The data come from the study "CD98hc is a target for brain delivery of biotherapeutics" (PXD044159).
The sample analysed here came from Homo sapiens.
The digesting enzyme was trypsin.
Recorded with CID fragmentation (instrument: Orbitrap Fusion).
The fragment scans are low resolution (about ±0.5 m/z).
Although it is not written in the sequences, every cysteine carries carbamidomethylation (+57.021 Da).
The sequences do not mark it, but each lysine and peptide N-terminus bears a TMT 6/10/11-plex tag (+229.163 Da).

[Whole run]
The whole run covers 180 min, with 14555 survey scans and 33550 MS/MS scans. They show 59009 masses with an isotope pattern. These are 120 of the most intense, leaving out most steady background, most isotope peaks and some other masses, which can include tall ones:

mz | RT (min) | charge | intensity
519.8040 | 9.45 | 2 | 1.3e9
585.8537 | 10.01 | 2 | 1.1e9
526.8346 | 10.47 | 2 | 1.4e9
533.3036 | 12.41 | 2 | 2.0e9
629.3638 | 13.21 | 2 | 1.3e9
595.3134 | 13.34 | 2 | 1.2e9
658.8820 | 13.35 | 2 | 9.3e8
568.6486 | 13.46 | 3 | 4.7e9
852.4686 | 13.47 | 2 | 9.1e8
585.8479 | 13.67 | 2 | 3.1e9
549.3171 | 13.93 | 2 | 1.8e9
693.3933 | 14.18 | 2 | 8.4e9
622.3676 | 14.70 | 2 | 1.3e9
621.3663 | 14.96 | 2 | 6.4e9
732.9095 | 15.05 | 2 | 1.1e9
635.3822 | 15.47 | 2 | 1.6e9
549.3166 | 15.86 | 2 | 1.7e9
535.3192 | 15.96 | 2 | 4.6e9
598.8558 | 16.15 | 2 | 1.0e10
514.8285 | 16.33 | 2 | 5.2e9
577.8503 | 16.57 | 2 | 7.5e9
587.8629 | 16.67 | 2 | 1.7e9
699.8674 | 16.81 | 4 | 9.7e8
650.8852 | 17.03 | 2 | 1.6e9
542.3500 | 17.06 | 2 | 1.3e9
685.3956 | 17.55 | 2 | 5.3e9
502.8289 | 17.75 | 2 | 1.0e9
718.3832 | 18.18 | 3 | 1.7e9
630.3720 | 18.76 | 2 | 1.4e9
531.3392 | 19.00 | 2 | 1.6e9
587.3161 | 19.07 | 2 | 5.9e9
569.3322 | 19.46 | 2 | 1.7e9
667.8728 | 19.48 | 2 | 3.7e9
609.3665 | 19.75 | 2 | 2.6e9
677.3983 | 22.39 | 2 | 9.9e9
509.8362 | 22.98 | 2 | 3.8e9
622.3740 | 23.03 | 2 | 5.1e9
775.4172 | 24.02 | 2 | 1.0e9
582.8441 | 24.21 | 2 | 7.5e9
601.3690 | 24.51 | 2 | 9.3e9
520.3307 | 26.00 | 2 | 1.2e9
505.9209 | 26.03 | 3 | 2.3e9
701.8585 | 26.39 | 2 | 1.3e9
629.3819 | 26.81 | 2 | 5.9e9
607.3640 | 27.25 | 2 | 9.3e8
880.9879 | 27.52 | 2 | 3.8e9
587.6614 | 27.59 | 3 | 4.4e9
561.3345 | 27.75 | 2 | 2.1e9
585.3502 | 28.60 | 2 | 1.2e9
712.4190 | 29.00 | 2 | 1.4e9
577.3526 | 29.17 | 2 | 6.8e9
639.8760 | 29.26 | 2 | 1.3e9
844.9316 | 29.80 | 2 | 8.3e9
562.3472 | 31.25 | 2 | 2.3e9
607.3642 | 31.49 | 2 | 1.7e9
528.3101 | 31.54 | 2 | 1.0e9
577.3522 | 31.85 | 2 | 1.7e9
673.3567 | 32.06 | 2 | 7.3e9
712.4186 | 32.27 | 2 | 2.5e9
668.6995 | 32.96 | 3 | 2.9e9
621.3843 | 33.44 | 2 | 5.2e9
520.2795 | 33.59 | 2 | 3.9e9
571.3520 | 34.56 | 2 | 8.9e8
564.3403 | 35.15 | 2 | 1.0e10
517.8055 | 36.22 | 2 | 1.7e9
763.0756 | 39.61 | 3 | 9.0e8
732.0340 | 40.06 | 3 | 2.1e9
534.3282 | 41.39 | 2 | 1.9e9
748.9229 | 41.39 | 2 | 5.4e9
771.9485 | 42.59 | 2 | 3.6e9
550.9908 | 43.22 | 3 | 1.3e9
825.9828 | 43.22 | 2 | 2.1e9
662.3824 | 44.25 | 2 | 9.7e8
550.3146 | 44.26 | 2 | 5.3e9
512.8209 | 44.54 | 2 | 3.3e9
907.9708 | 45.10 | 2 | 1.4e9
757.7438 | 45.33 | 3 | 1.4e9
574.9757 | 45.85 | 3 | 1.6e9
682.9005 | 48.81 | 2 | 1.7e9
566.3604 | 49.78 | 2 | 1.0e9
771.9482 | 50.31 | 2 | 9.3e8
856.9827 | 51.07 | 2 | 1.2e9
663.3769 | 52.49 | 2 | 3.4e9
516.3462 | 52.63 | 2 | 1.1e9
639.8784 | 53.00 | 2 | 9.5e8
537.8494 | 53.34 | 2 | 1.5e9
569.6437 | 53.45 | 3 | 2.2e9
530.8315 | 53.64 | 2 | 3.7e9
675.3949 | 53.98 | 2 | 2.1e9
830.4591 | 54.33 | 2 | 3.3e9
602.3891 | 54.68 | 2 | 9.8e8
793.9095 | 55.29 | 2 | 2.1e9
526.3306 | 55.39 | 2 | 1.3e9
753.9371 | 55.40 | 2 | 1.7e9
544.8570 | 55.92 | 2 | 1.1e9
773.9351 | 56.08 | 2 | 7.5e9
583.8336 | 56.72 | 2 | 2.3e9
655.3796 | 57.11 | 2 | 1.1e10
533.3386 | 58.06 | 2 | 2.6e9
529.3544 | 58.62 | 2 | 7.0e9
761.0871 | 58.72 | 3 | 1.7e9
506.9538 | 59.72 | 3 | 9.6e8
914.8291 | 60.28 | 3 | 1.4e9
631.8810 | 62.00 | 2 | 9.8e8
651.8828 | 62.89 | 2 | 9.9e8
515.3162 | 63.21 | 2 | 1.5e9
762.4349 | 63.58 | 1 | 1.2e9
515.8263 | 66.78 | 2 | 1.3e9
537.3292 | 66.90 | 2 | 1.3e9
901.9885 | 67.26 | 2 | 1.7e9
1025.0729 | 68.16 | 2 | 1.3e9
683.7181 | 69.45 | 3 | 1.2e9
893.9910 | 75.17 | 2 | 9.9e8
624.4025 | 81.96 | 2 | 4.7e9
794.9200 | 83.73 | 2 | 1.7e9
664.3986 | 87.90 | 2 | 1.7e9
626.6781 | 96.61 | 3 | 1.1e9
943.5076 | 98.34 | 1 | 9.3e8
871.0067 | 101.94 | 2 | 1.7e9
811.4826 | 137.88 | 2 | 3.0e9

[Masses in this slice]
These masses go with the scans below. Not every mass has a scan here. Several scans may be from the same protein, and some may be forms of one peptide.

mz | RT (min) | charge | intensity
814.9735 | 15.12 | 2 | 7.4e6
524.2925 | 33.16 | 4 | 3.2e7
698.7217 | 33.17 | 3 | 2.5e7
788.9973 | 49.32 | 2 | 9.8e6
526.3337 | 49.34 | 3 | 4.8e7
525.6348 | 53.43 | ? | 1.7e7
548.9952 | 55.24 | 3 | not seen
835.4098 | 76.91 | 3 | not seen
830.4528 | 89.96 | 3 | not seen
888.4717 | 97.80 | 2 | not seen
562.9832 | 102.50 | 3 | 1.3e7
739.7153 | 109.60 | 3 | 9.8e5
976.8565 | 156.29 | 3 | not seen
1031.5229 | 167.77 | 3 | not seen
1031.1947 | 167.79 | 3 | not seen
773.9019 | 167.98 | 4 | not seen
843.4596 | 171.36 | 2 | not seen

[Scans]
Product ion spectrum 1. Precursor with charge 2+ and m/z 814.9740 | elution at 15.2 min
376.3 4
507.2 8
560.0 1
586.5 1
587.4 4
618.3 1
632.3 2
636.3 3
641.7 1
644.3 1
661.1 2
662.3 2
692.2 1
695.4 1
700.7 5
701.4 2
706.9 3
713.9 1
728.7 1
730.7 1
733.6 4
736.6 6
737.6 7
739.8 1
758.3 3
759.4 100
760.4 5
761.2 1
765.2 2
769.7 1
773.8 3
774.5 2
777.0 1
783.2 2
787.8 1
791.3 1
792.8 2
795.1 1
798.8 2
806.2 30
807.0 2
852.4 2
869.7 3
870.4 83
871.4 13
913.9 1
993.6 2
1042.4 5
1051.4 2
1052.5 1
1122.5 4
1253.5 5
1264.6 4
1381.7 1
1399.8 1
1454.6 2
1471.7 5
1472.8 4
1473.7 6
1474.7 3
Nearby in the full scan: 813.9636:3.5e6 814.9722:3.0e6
Match: KGDPHEMK (0.99)
From: NADH dehydrogenase [ubiquinone] 1 alpha subcomplex subunit 10, mitochondrial (NDUFA10, O95299)
Identified fragments: 759.4 = b3 | 870.4 = y5 | 806.2 = precursor-H2O(2+) | 871.4 = y5 iso1 | 507.2 = y2 | 1042.4 = y7 | 760.4 = b3 iso1 | 1253.5 = b7 | 587.4 = b1 | 1122.5 = b6 | 376.3 = y1 | 636.3 = y3

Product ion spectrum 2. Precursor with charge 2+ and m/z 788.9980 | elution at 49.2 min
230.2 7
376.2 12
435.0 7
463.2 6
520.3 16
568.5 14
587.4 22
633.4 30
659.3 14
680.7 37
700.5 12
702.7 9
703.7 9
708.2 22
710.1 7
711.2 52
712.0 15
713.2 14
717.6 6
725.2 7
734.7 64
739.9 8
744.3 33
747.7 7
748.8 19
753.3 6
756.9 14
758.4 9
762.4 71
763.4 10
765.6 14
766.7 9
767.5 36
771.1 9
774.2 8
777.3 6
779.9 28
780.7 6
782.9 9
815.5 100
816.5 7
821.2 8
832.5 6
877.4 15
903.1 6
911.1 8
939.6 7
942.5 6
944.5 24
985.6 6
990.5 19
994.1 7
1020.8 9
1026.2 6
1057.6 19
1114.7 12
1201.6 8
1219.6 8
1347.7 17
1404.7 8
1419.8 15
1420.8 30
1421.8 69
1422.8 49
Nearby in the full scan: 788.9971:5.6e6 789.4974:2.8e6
Match: KLDELGSK (0.99)
From: Claudin-11 (CLDN11, O75508)
Identified fragments: 815.5 = b3 | 762.4 = y5 | 633.4 = y4 | 779.9 = precursor-H2O(2+) | 944.5 = b4 | 587.4 = b1 | 990.5 = y7 | 1057.6 = b5 | 520.3 = y3 | 877.4 = y6 | 376.2 = y1 | 1114.7 = b6 | 700.5 = b2 | 763.4 = y5 iso1 | 1201.6 = b7 | 816.5 = b3 iso1 | 463.2 = y2

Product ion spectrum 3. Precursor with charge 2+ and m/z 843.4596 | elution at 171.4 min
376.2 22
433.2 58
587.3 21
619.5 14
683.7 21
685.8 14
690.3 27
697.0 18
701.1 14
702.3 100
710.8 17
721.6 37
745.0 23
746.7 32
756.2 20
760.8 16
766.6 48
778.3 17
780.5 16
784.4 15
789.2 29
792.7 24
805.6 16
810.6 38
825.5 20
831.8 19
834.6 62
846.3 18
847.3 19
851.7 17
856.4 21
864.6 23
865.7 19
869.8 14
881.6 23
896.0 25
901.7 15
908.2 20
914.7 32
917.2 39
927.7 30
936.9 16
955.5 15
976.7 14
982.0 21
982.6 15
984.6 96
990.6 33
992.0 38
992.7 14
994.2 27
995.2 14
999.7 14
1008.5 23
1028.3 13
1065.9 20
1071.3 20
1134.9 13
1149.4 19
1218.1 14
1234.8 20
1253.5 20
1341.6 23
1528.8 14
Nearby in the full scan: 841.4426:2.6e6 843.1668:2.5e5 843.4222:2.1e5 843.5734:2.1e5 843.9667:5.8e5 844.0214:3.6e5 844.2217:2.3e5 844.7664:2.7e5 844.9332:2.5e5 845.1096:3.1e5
Match: DLEDFFSAVGK (0.95)
From: Probable RNA-binding protein 23 (RBM23, Q86U06)
Identified fragments: 702.3 = b4 | 984.6 = y7 | 834.6 = precursor-H2O(2+) | 433.2 = y2 | 690.3 = y5 | 1341.6 = y10 | 376.2 = y1 | 587.3 = b3 | 1253.5 = b9

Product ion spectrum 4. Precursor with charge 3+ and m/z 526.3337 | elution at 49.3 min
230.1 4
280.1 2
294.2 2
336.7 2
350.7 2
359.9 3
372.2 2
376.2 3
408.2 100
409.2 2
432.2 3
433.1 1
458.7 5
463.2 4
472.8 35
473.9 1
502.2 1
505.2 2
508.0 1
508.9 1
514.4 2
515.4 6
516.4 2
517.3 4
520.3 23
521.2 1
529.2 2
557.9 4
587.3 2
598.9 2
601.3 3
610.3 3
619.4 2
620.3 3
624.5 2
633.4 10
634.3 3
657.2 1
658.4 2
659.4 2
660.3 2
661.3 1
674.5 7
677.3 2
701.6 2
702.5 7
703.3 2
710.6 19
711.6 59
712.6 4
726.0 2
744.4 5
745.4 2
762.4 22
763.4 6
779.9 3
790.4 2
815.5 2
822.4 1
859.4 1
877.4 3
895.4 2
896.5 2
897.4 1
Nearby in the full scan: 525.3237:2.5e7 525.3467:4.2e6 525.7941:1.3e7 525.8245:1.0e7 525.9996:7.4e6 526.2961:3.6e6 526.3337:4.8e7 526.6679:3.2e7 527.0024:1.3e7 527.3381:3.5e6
Same neutral mass as scan 2, at another charge and at about the same time. The peaks in common include that scan's b3, y1, y2, y3, y4, y5 and y6.
Match: KLDELGSK (0.99)
From: Claudin-11 (CLDN11, O75508)
Identified fragments: 408.2 = b3(2+) | 472.8 = b4(2+) | 520.3 = y3 | 762.4 = y5 | 633.4 = y4 | 763.4 = y5 iso1 | 744.4 = y5-H2O | 557.9 = b6(2+) | 463.2 = y2 | 877.4 = y6 | 601.3 = b7(2+) | 634.3 = y4 iso1 | 376.2 = y1 | 294.2 = b1(2+) | 815.5 = b3 | 350.7 = b2(2+) | 745.4 = y5-H2O iso1 | 521.2 = y3 iso1

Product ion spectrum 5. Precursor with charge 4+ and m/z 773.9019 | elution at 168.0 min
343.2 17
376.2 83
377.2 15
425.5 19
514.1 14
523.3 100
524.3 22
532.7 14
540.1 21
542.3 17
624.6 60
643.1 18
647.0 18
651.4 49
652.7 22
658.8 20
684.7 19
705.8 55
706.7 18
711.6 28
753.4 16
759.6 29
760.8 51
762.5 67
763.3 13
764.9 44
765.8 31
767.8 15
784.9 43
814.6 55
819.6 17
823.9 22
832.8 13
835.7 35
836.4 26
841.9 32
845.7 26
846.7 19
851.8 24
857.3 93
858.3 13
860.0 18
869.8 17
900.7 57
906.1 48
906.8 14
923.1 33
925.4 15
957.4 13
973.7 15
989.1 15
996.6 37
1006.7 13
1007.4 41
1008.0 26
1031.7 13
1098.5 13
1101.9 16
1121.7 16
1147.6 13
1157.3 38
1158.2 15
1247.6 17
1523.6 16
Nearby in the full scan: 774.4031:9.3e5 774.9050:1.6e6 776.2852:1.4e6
Match: LPSTGEGTQFYLFENVDNAQQFK isolated at M+1 (0.99)
From: Heme oxygenase 2 (HMOX2, P30519)
Identified fragments: 523.3 = y2 | 376.2 = y1 | 762.5 = b12(2+) | 900.7 = b14(2+) | 814.6 = b6 | 705.8 = b11(2+) | 651.4 = y3 | 784.9 = y11(2+) | 1007.4 = b16(2+) | 1157.3 = b19(2+) | 996.6 = y14(2+) | 835.7 = b13(2+) | 923.1 = y13(2+) | 841.9 = y12(2+) | 711.6 = y10(2+) | 524.3 = y2 iso1 | 647.0 = y9(2+) | 1247.6 = b10 | 343.2 = b1 | 1121.7 = b18(2+) | 1523.6 = b12 | 753.4 = b12-H2O(2+) | 377.2 = y1 iso1 | 957.4 = b15(2+)

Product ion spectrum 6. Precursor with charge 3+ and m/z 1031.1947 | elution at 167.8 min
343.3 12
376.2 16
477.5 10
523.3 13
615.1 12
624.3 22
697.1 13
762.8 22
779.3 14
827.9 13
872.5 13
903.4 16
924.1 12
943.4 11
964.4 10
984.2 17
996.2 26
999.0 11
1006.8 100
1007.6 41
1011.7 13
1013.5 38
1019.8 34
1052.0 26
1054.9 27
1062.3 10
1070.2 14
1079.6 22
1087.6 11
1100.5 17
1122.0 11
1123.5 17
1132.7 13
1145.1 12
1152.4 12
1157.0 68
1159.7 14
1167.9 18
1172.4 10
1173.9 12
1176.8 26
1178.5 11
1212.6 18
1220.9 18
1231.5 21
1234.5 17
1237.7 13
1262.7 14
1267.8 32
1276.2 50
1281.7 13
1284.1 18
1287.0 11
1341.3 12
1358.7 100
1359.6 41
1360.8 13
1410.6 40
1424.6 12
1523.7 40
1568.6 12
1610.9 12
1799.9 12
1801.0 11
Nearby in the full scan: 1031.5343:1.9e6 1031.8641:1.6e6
Match: LPSTGEGTQFYLFENVDNAQQFK (0.99)
From: Heme oxygenase 2 (HMOX2, P30519)
Identified fragments: 1006.8 = b16(2+) | 1358.7 = b22(2+) | 1157.0 = b19(2+) | 1276.2 = b21-H2O(2+) | 1410.6 = b11 | 1523.7 = b12 | 1079.6 = y7 | 762.8 = b12(2+) | 1220.9 = b20(2+) | 1100.5 = b9 | 376.2 = y1 | 779.3 = y4 | 523.3 = y2 | 1568.6 = y11 | 343.3 = b1 or b5(2+) | 1799.9 = b14 | 1178.5 = y8 | 1801.0 = b14 iso1 | 1122.0 = b18(2+) | 964.4 = y6

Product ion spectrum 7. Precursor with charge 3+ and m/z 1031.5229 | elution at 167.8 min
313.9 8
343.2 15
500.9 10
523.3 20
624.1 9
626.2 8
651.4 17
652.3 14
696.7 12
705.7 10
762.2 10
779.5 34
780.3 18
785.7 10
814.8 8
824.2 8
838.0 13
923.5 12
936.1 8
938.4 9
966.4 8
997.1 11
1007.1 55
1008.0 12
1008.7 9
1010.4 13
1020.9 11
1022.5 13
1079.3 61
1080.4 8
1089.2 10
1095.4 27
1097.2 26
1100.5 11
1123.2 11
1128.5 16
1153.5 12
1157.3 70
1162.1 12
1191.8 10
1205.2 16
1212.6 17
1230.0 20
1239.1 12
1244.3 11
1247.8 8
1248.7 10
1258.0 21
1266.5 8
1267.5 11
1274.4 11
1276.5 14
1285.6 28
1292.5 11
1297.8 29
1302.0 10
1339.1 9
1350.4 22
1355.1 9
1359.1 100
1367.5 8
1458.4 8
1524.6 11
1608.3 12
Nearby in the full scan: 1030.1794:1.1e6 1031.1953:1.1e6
Match: LPSTGEGTQFYLFENVDN(+0.98)AQQFK (0.25); LPSTGEGTQFYLFENVDNAQ(+0.98)QFK (0.20); LPSTGEGTQFYLFEN(+0.98)VDNAQQFK (0.15); LPSTGEGTQFYLFENVDNAQQ(+0.98)FK (0.10)
From: Heme oxygenase 2 (HMOX2, P30519), if the peptide is right
Identified fragments, taking the likeliest candidate: 1359.1 = b22(2+) | 1157.3 = b19(2+) | 1007.1 = b16(2+) | 779.5 = y4 | 1285.6 = b21(2+) | 1350.4 = b22-H2O(2+) | 523.3 = y2 | 780.3 = y4 iso1 | 1212.6 = b20-H2O(2+) | 651.4 = y3 | 343.2 = b1 | 1276.5 = b21-H2O(2+) or y9-NH3 | 923.5 = y13(2+) | 997.1 = y14(2+) | 1100.5 = b9 | 705.7 = b11(2+) | 785.7 = y11(2+) | 1247.8 = b10

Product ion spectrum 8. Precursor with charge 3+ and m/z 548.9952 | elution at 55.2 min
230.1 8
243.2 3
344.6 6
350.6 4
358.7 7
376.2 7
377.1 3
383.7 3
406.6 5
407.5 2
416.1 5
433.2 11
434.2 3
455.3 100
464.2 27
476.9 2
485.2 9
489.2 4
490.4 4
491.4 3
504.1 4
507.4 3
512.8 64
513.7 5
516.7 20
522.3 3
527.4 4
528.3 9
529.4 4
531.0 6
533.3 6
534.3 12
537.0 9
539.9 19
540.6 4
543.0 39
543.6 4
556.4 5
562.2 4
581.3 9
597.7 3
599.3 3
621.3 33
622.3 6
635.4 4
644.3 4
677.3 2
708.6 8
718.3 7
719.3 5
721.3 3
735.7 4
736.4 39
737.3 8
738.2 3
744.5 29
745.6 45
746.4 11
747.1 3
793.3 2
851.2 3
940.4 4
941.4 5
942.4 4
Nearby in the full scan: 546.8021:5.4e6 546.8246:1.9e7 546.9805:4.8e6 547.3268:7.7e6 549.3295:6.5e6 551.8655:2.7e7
Match: VRLPVDDSTGK (0.99)
From: Kanadaptin (SLC4A1AP, Q9BWU0)
Identified fragments: 455.3 = b6(2+) | 512.8 = b7(2+) | 736.4 = y5 | 543.0 = precursor-H2O(3+) | 621.3 = y4 | 534.3 = y3 | 433.2 = y2 | 485.2 = b2 | 737.3 = y5 iso1 | 376.2 = y1 | 622.3 = y4 iso1 | 556.4 = b8(2+) | 434.2 = y2 iso1

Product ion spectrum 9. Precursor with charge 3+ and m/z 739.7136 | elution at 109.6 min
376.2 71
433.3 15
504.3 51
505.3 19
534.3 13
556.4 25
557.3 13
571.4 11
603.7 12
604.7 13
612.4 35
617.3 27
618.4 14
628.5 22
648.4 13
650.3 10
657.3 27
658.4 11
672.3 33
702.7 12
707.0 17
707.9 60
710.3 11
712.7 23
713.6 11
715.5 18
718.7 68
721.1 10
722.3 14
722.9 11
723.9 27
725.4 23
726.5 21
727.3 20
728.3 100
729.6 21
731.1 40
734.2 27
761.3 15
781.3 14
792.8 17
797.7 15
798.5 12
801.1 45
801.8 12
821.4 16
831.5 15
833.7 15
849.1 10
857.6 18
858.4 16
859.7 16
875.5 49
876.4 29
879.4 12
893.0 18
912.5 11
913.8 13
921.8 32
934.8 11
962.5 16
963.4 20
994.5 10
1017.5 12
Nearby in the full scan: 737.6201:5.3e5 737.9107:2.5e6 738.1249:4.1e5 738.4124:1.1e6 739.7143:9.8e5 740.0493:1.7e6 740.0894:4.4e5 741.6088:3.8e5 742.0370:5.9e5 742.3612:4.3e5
Match: NLVTAFSNM(+15.99)DDM(+15.99)LQK (0.99)
From: Collagen alpha-1(XV) chain (COL15A1, P39059)
Identified fragments: 728.3 = b5 | 376.2 = y1 | 504.3 = y2 | 875.5 = b6 | 801.1 = b12(2+) | 612.4 = b9(2+) | 672.3 = y9(2+) | 921.8 = b14(2+) | 876.4 = b6 iso1 | 617.3 = y3 | 657.3 = b4 | 556.4 = b3 | 505.3 = y2 iso1 | 857.6 = b13(2+) | 962.5 = b7 | 831.5 = y12(2+) | 618.4 = y3 iso1 | 879.4 = y5 | 571.4 = y7(2+) | 658.4 = b4 iso1 | 710.3 = b5-H2O | 994.5 = y6

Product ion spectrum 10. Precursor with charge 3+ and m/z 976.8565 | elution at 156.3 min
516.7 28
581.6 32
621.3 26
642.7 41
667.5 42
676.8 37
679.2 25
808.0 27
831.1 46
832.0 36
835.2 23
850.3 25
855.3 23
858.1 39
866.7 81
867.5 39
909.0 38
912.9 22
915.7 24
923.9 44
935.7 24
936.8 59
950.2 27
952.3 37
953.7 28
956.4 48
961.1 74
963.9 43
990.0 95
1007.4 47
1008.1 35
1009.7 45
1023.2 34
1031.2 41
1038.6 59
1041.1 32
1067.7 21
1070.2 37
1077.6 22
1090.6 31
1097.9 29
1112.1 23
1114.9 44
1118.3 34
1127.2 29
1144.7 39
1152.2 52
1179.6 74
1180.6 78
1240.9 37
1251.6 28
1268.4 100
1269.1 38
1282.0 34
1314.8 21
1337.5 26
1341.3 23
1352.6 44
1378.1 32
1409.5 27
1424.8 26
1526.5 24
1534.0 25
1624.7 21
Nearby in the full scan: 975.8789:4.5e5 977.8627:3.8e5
Match: APPYQEPPWGGPATAPYSLETLK (0.90)
From: Kanadaptin (SLC4A1AP, Q9BWU0)
Identified fragments: 1179.6 = y8 | 1007.4 = y17(2+) | 831.1 = b14-H2O(2+) | 1352.6 = b10 | 923.9 = b16(2+) | 1127.2 = y19-H2O(2+) | 950.2 = y16-H2O(2+) | 1409.5 = b11 | 1314.8 = y22(2+)

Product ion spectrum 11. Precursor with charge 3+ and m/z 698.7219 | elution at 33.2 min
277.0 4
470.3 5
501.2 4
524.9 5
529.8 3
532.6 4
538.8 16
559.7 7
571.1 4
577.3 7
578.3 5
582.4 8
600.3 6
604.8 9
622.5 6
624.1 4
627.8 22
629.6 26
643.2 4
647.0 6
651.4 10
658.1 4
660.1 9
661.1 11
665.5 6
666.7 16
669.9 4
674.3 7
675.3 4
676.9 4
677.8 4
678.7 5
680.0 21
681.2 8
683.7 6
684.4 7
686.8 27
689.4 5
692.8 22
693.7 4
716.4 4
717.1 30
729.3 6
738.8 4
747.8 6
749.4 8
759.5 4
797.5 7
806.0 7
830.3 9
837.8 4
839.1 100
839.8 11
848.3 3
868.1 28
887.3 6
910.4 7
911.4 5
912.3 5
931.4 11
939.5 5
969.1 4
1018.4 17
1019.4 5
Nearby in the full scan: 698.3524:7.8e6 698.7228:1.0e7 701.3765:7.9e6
Match: RPELLTHSTTEVTQPR (0.99)
From: General transcription factor II-I (GTF2I, P78347)
Identified fragments: 839.1 = b13-H2O(2+) | 692.8 = precursor-H2O(3+) | 1018.4 = y9 | 538.8 = b7(2+) | 931.4 = y8 | 830.3 = y7 | 600.3 = y5 | 729.3 = y6 | 1019.4 = y9 iso1 | 939.5 = b6 | 501.2 = y4

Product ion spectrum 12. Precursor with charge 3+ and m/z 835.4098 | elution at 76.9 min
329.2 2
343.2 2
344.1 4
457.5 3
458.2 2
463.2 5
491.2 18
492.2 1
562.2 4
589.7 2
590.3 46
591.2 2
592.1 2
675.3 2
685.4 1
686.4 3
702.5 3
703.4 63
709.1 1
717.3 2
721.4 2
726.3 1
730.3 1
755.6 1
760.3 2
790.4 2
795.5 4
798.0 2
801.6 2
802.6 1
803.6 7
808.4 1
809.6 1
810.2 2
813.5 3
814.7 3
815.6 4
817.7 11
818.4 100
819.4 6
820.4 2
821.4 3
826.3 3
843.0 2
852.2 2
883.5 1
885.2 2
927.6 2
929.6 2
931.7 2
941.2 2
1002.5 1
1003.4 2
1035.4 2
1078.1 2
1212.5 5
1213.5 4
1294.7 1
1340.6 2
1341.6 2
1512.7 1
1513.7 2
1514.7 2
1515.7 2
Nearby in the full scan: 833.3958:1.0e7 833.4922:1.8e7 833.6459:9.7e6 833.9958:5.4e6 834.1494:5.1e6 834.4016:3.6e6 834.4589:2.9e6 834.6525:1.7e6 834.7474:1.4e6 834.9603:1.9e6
Match: no reliable match

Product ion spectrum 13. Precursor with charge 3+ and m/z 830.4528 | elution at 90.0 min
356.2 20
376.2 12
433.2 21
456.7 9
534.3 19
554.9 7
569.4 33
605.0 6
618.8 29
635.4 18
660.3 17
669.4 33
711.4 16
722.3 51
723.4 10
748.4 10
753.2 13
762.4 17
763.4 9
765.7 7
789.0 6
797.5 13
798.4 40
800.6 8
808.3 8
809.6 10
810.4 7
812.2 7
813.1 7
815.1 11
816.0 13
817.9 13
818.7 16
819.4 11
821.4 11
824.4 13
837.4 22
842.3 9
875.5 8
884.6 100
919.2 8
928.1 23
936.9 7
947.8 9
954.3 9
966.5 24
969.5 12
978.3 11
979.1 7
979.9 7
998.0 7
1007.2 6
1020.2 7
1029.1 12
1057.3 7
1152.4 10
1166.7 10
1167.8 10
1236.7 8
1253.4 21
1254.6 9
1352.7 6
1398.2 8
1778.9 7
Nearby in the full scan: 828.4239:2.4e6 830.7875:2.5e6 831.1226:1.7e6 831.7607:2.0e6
Match: RLPDGQLQVTWEDSTTGK (0.99)
From: Thioredoxin reductase 2, mitochondrial (TXNRD2, Q9NNW7)
Identified fragments: 884.6 = b13(2+) | 722.3 = y5 | 669.4 = b10(2+) | 569.4 = b8(2+) | 618.8 = b9(2+) | 966.5 = y7 | 928.1 = b14(2+) | 837.4 = y6 | 433.2 = y2 | 1253.4 = y9 | 356.2 = b4(2+) | 534.3 = y3 | 635.4 = y4 | 762.4 = b11(2+) | 660.3 = b10-H2O(2+) | 711.4 = b4 | 797.5 = y12(2+) | 824.4 = precursor-H2O(3+) | 817.9 = b12-H2O(2+) | 1029.1 = b16(2+) | 376.2 = y1 | 969.5 = b15-H2O(2+) | 978.3 = b15(2+) | 1152.4 = y8 | 723.4 = y5 iso1 | 1254.6 = y9 iso1 | 947.8 = y15(2+) | 1236.7 = b9 | 875.5 = b13-H2O(2+) | 1778.9 = y14 | 1057.3 = b17(2+) | 1352.7 = y10

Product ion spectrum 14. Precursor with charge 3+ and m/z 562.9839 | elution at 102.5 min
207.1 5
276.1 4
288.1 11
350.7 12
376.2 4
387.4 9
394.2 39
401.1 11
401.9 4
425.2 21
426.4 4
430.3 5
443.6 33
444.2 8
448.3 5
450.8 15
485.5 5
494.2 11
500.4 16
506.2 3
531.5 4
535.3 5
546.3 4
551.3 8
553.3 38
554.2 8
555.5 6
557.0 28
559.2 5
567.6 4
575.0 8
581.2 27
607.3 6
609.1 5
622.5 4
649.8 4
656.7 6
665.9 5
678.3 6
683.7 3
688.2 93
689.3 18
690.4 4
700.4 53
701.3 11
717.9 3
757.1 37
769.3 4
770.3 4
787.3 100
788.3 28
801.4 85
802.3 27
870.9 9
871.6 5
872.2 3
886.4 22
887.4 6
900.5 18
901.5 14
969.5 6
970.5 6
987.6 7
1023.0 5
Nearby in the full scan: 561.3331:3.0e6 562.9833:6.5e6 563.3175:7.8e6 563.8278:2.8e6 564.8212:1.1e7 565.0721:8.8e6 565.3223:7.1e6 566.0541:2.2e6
Match: SIEEIVSFQHLR (0.99)
From: Volume-regulated anion channel subunit LRRC8C (LRRC8C, Q8TDW0)
Identified fragments: 787.3 = y6 | 688.2 = b4 | 801.4 = b5 | 700.4 = y5 | 394.2 = y6(2+) | 553.3 = y4 | 757.1 = b11(2+) | 443.6 = y7(2+) | 788.3 = y6 iso1 | 557.0 = precursor-H2O(3+) | 802.3 = b5 iso1 | 886.4 = y7 | 425.2 = y3 | 689.3 = b4 iso1 | 900.5 = b6 | 500.4 = y8(2+) | 450.8 = b6(2+) | 350.7 = y5(2+) | 401.1 = b5(2+) | 288.1 = y2 | 494.2 = b7(2+) | 701.3 = y5 iso1 | 554.2 = y4 iso1 | 987.6 = b7 | 969.5 = b7-H2O | 887.4 = y7 iso1 | 430.3 = b2 | 535.3 = y4-H2O | 770.3 = y6-NH3 | 769.3 = y6-H2O | 426.4 = y3 iso1

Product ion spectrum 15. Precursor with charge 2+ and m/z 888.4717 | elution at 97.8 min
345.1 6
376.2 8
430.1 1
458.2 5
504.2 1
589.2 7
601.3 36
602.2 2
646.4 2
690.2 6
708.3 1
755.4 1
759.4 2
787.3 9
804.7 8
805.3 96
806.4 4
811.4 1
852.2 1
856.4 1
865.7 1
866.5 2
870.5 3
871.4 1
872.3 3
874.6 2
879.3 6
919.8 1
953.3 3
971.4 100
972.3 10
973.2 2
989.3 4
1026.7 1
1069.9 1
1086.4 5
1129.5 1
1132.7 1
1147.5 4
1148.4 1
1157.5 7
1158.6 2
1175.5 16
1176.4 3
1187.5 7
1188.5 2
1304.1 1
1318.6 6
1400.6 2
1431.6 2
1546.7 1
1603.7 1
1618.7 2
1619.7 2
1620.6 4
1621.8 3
Match: DIMTDPSWPQK (0.99)
From: Collagen alpha-1(XV) chain (COL15A1, P39059)
Identified fragments: 971.4 = y6 | 805.3 = b5 | 601.3 = y3 | 1175.5 = b8 | 972.3 = y6 iso1 | 787.3 = y4 | 376.2 = y1 | 1187.5 = y8 | 1157.5 = b8-H2O | 589.2 = b3 | 879.3 = precursor-H2O(2+) | 1318.6 = y9 | 690.2 = b4 | 345.1 = b1 | 1086.4 = y7 | 458.2 = b2 | 806.4 = b5 iso1 | 989.3 = b7 | 1147.5 = a8 | 953.3 = y6-H2O | 1176.4 = b8 iso1 | 1431.6 = y10 | 1400.6 = b10 | 602.2 = y3 iso1 | 1158.6 = b8-H2O iso1 | 1188.5 = y8 iso1 | 504.2 = y2 | 856.4 = y5-H2O

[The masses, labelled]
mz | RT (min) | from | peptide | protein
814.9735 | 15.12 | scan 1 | KGDPHEMK | NDUFA10
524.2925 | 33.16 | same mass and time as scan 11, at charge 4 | RPELLTHSTTEVTQPR | GTF2I
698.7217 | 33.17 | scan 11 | RPELLTHSTTEVTQPR | GTF2I
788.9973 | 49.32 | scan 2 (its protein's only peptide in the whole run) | KLDELGSK | CLDN11 (rests on one peptide)
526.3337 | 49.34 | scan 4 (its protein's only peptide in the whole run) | KLDELGSK | CLDN11 (rests on one peptide)
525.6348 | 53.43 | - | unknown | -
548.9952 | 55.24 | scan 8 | VRLPVDDSTGK | SLC4A1AP
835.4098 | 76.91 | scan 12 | unknown | -
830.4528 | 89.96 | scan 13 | RLPDGQLQVTWEDSTTGK | TXNRD2
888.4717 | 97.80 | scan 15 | DIMTDPSWPQK | COL15A1
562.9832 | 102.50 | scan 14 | SIEEIVSFQHLR | LRRC8C
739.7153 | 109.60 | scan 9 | NLVTAFSNM(+15.99)DDM(+15.99)LQK | COL15A1
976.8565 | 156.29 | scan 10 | APPYQEPPWGGPATAPYSLETLK | SLC4A1AP
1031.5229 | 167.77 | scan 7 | LPSTGEGTQFYLFENVDN(+0.98)AQQFK (only a guess) | HMOX2, if the peptide is right
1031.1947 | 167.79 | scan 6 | LPSTGEGTQFYLFENVDNAQQFK | HMOX2
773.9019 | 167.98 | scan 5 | LPSTGEGTQFYLFENVDNAQQFK isolated at M+1 | HMOX2
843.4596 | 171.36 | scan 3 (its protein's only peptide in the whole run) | DLEDFFSAVGK | RBM23 (rests on one peptide)

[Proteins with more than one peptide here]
- Scans 8 and 10: 2 peptides of Kanadaptin (SLC4A1AP, Q9BWU0). These scans cover residues 97-119 and 347-357 of its 742 residues.
- Scans 9 and 15: 2 peptides of Collagen alpha-1(XV) chain (COL15A1, P39059). These scans cover residues 1133-1147 and 1311-1321 of its 1388 residues.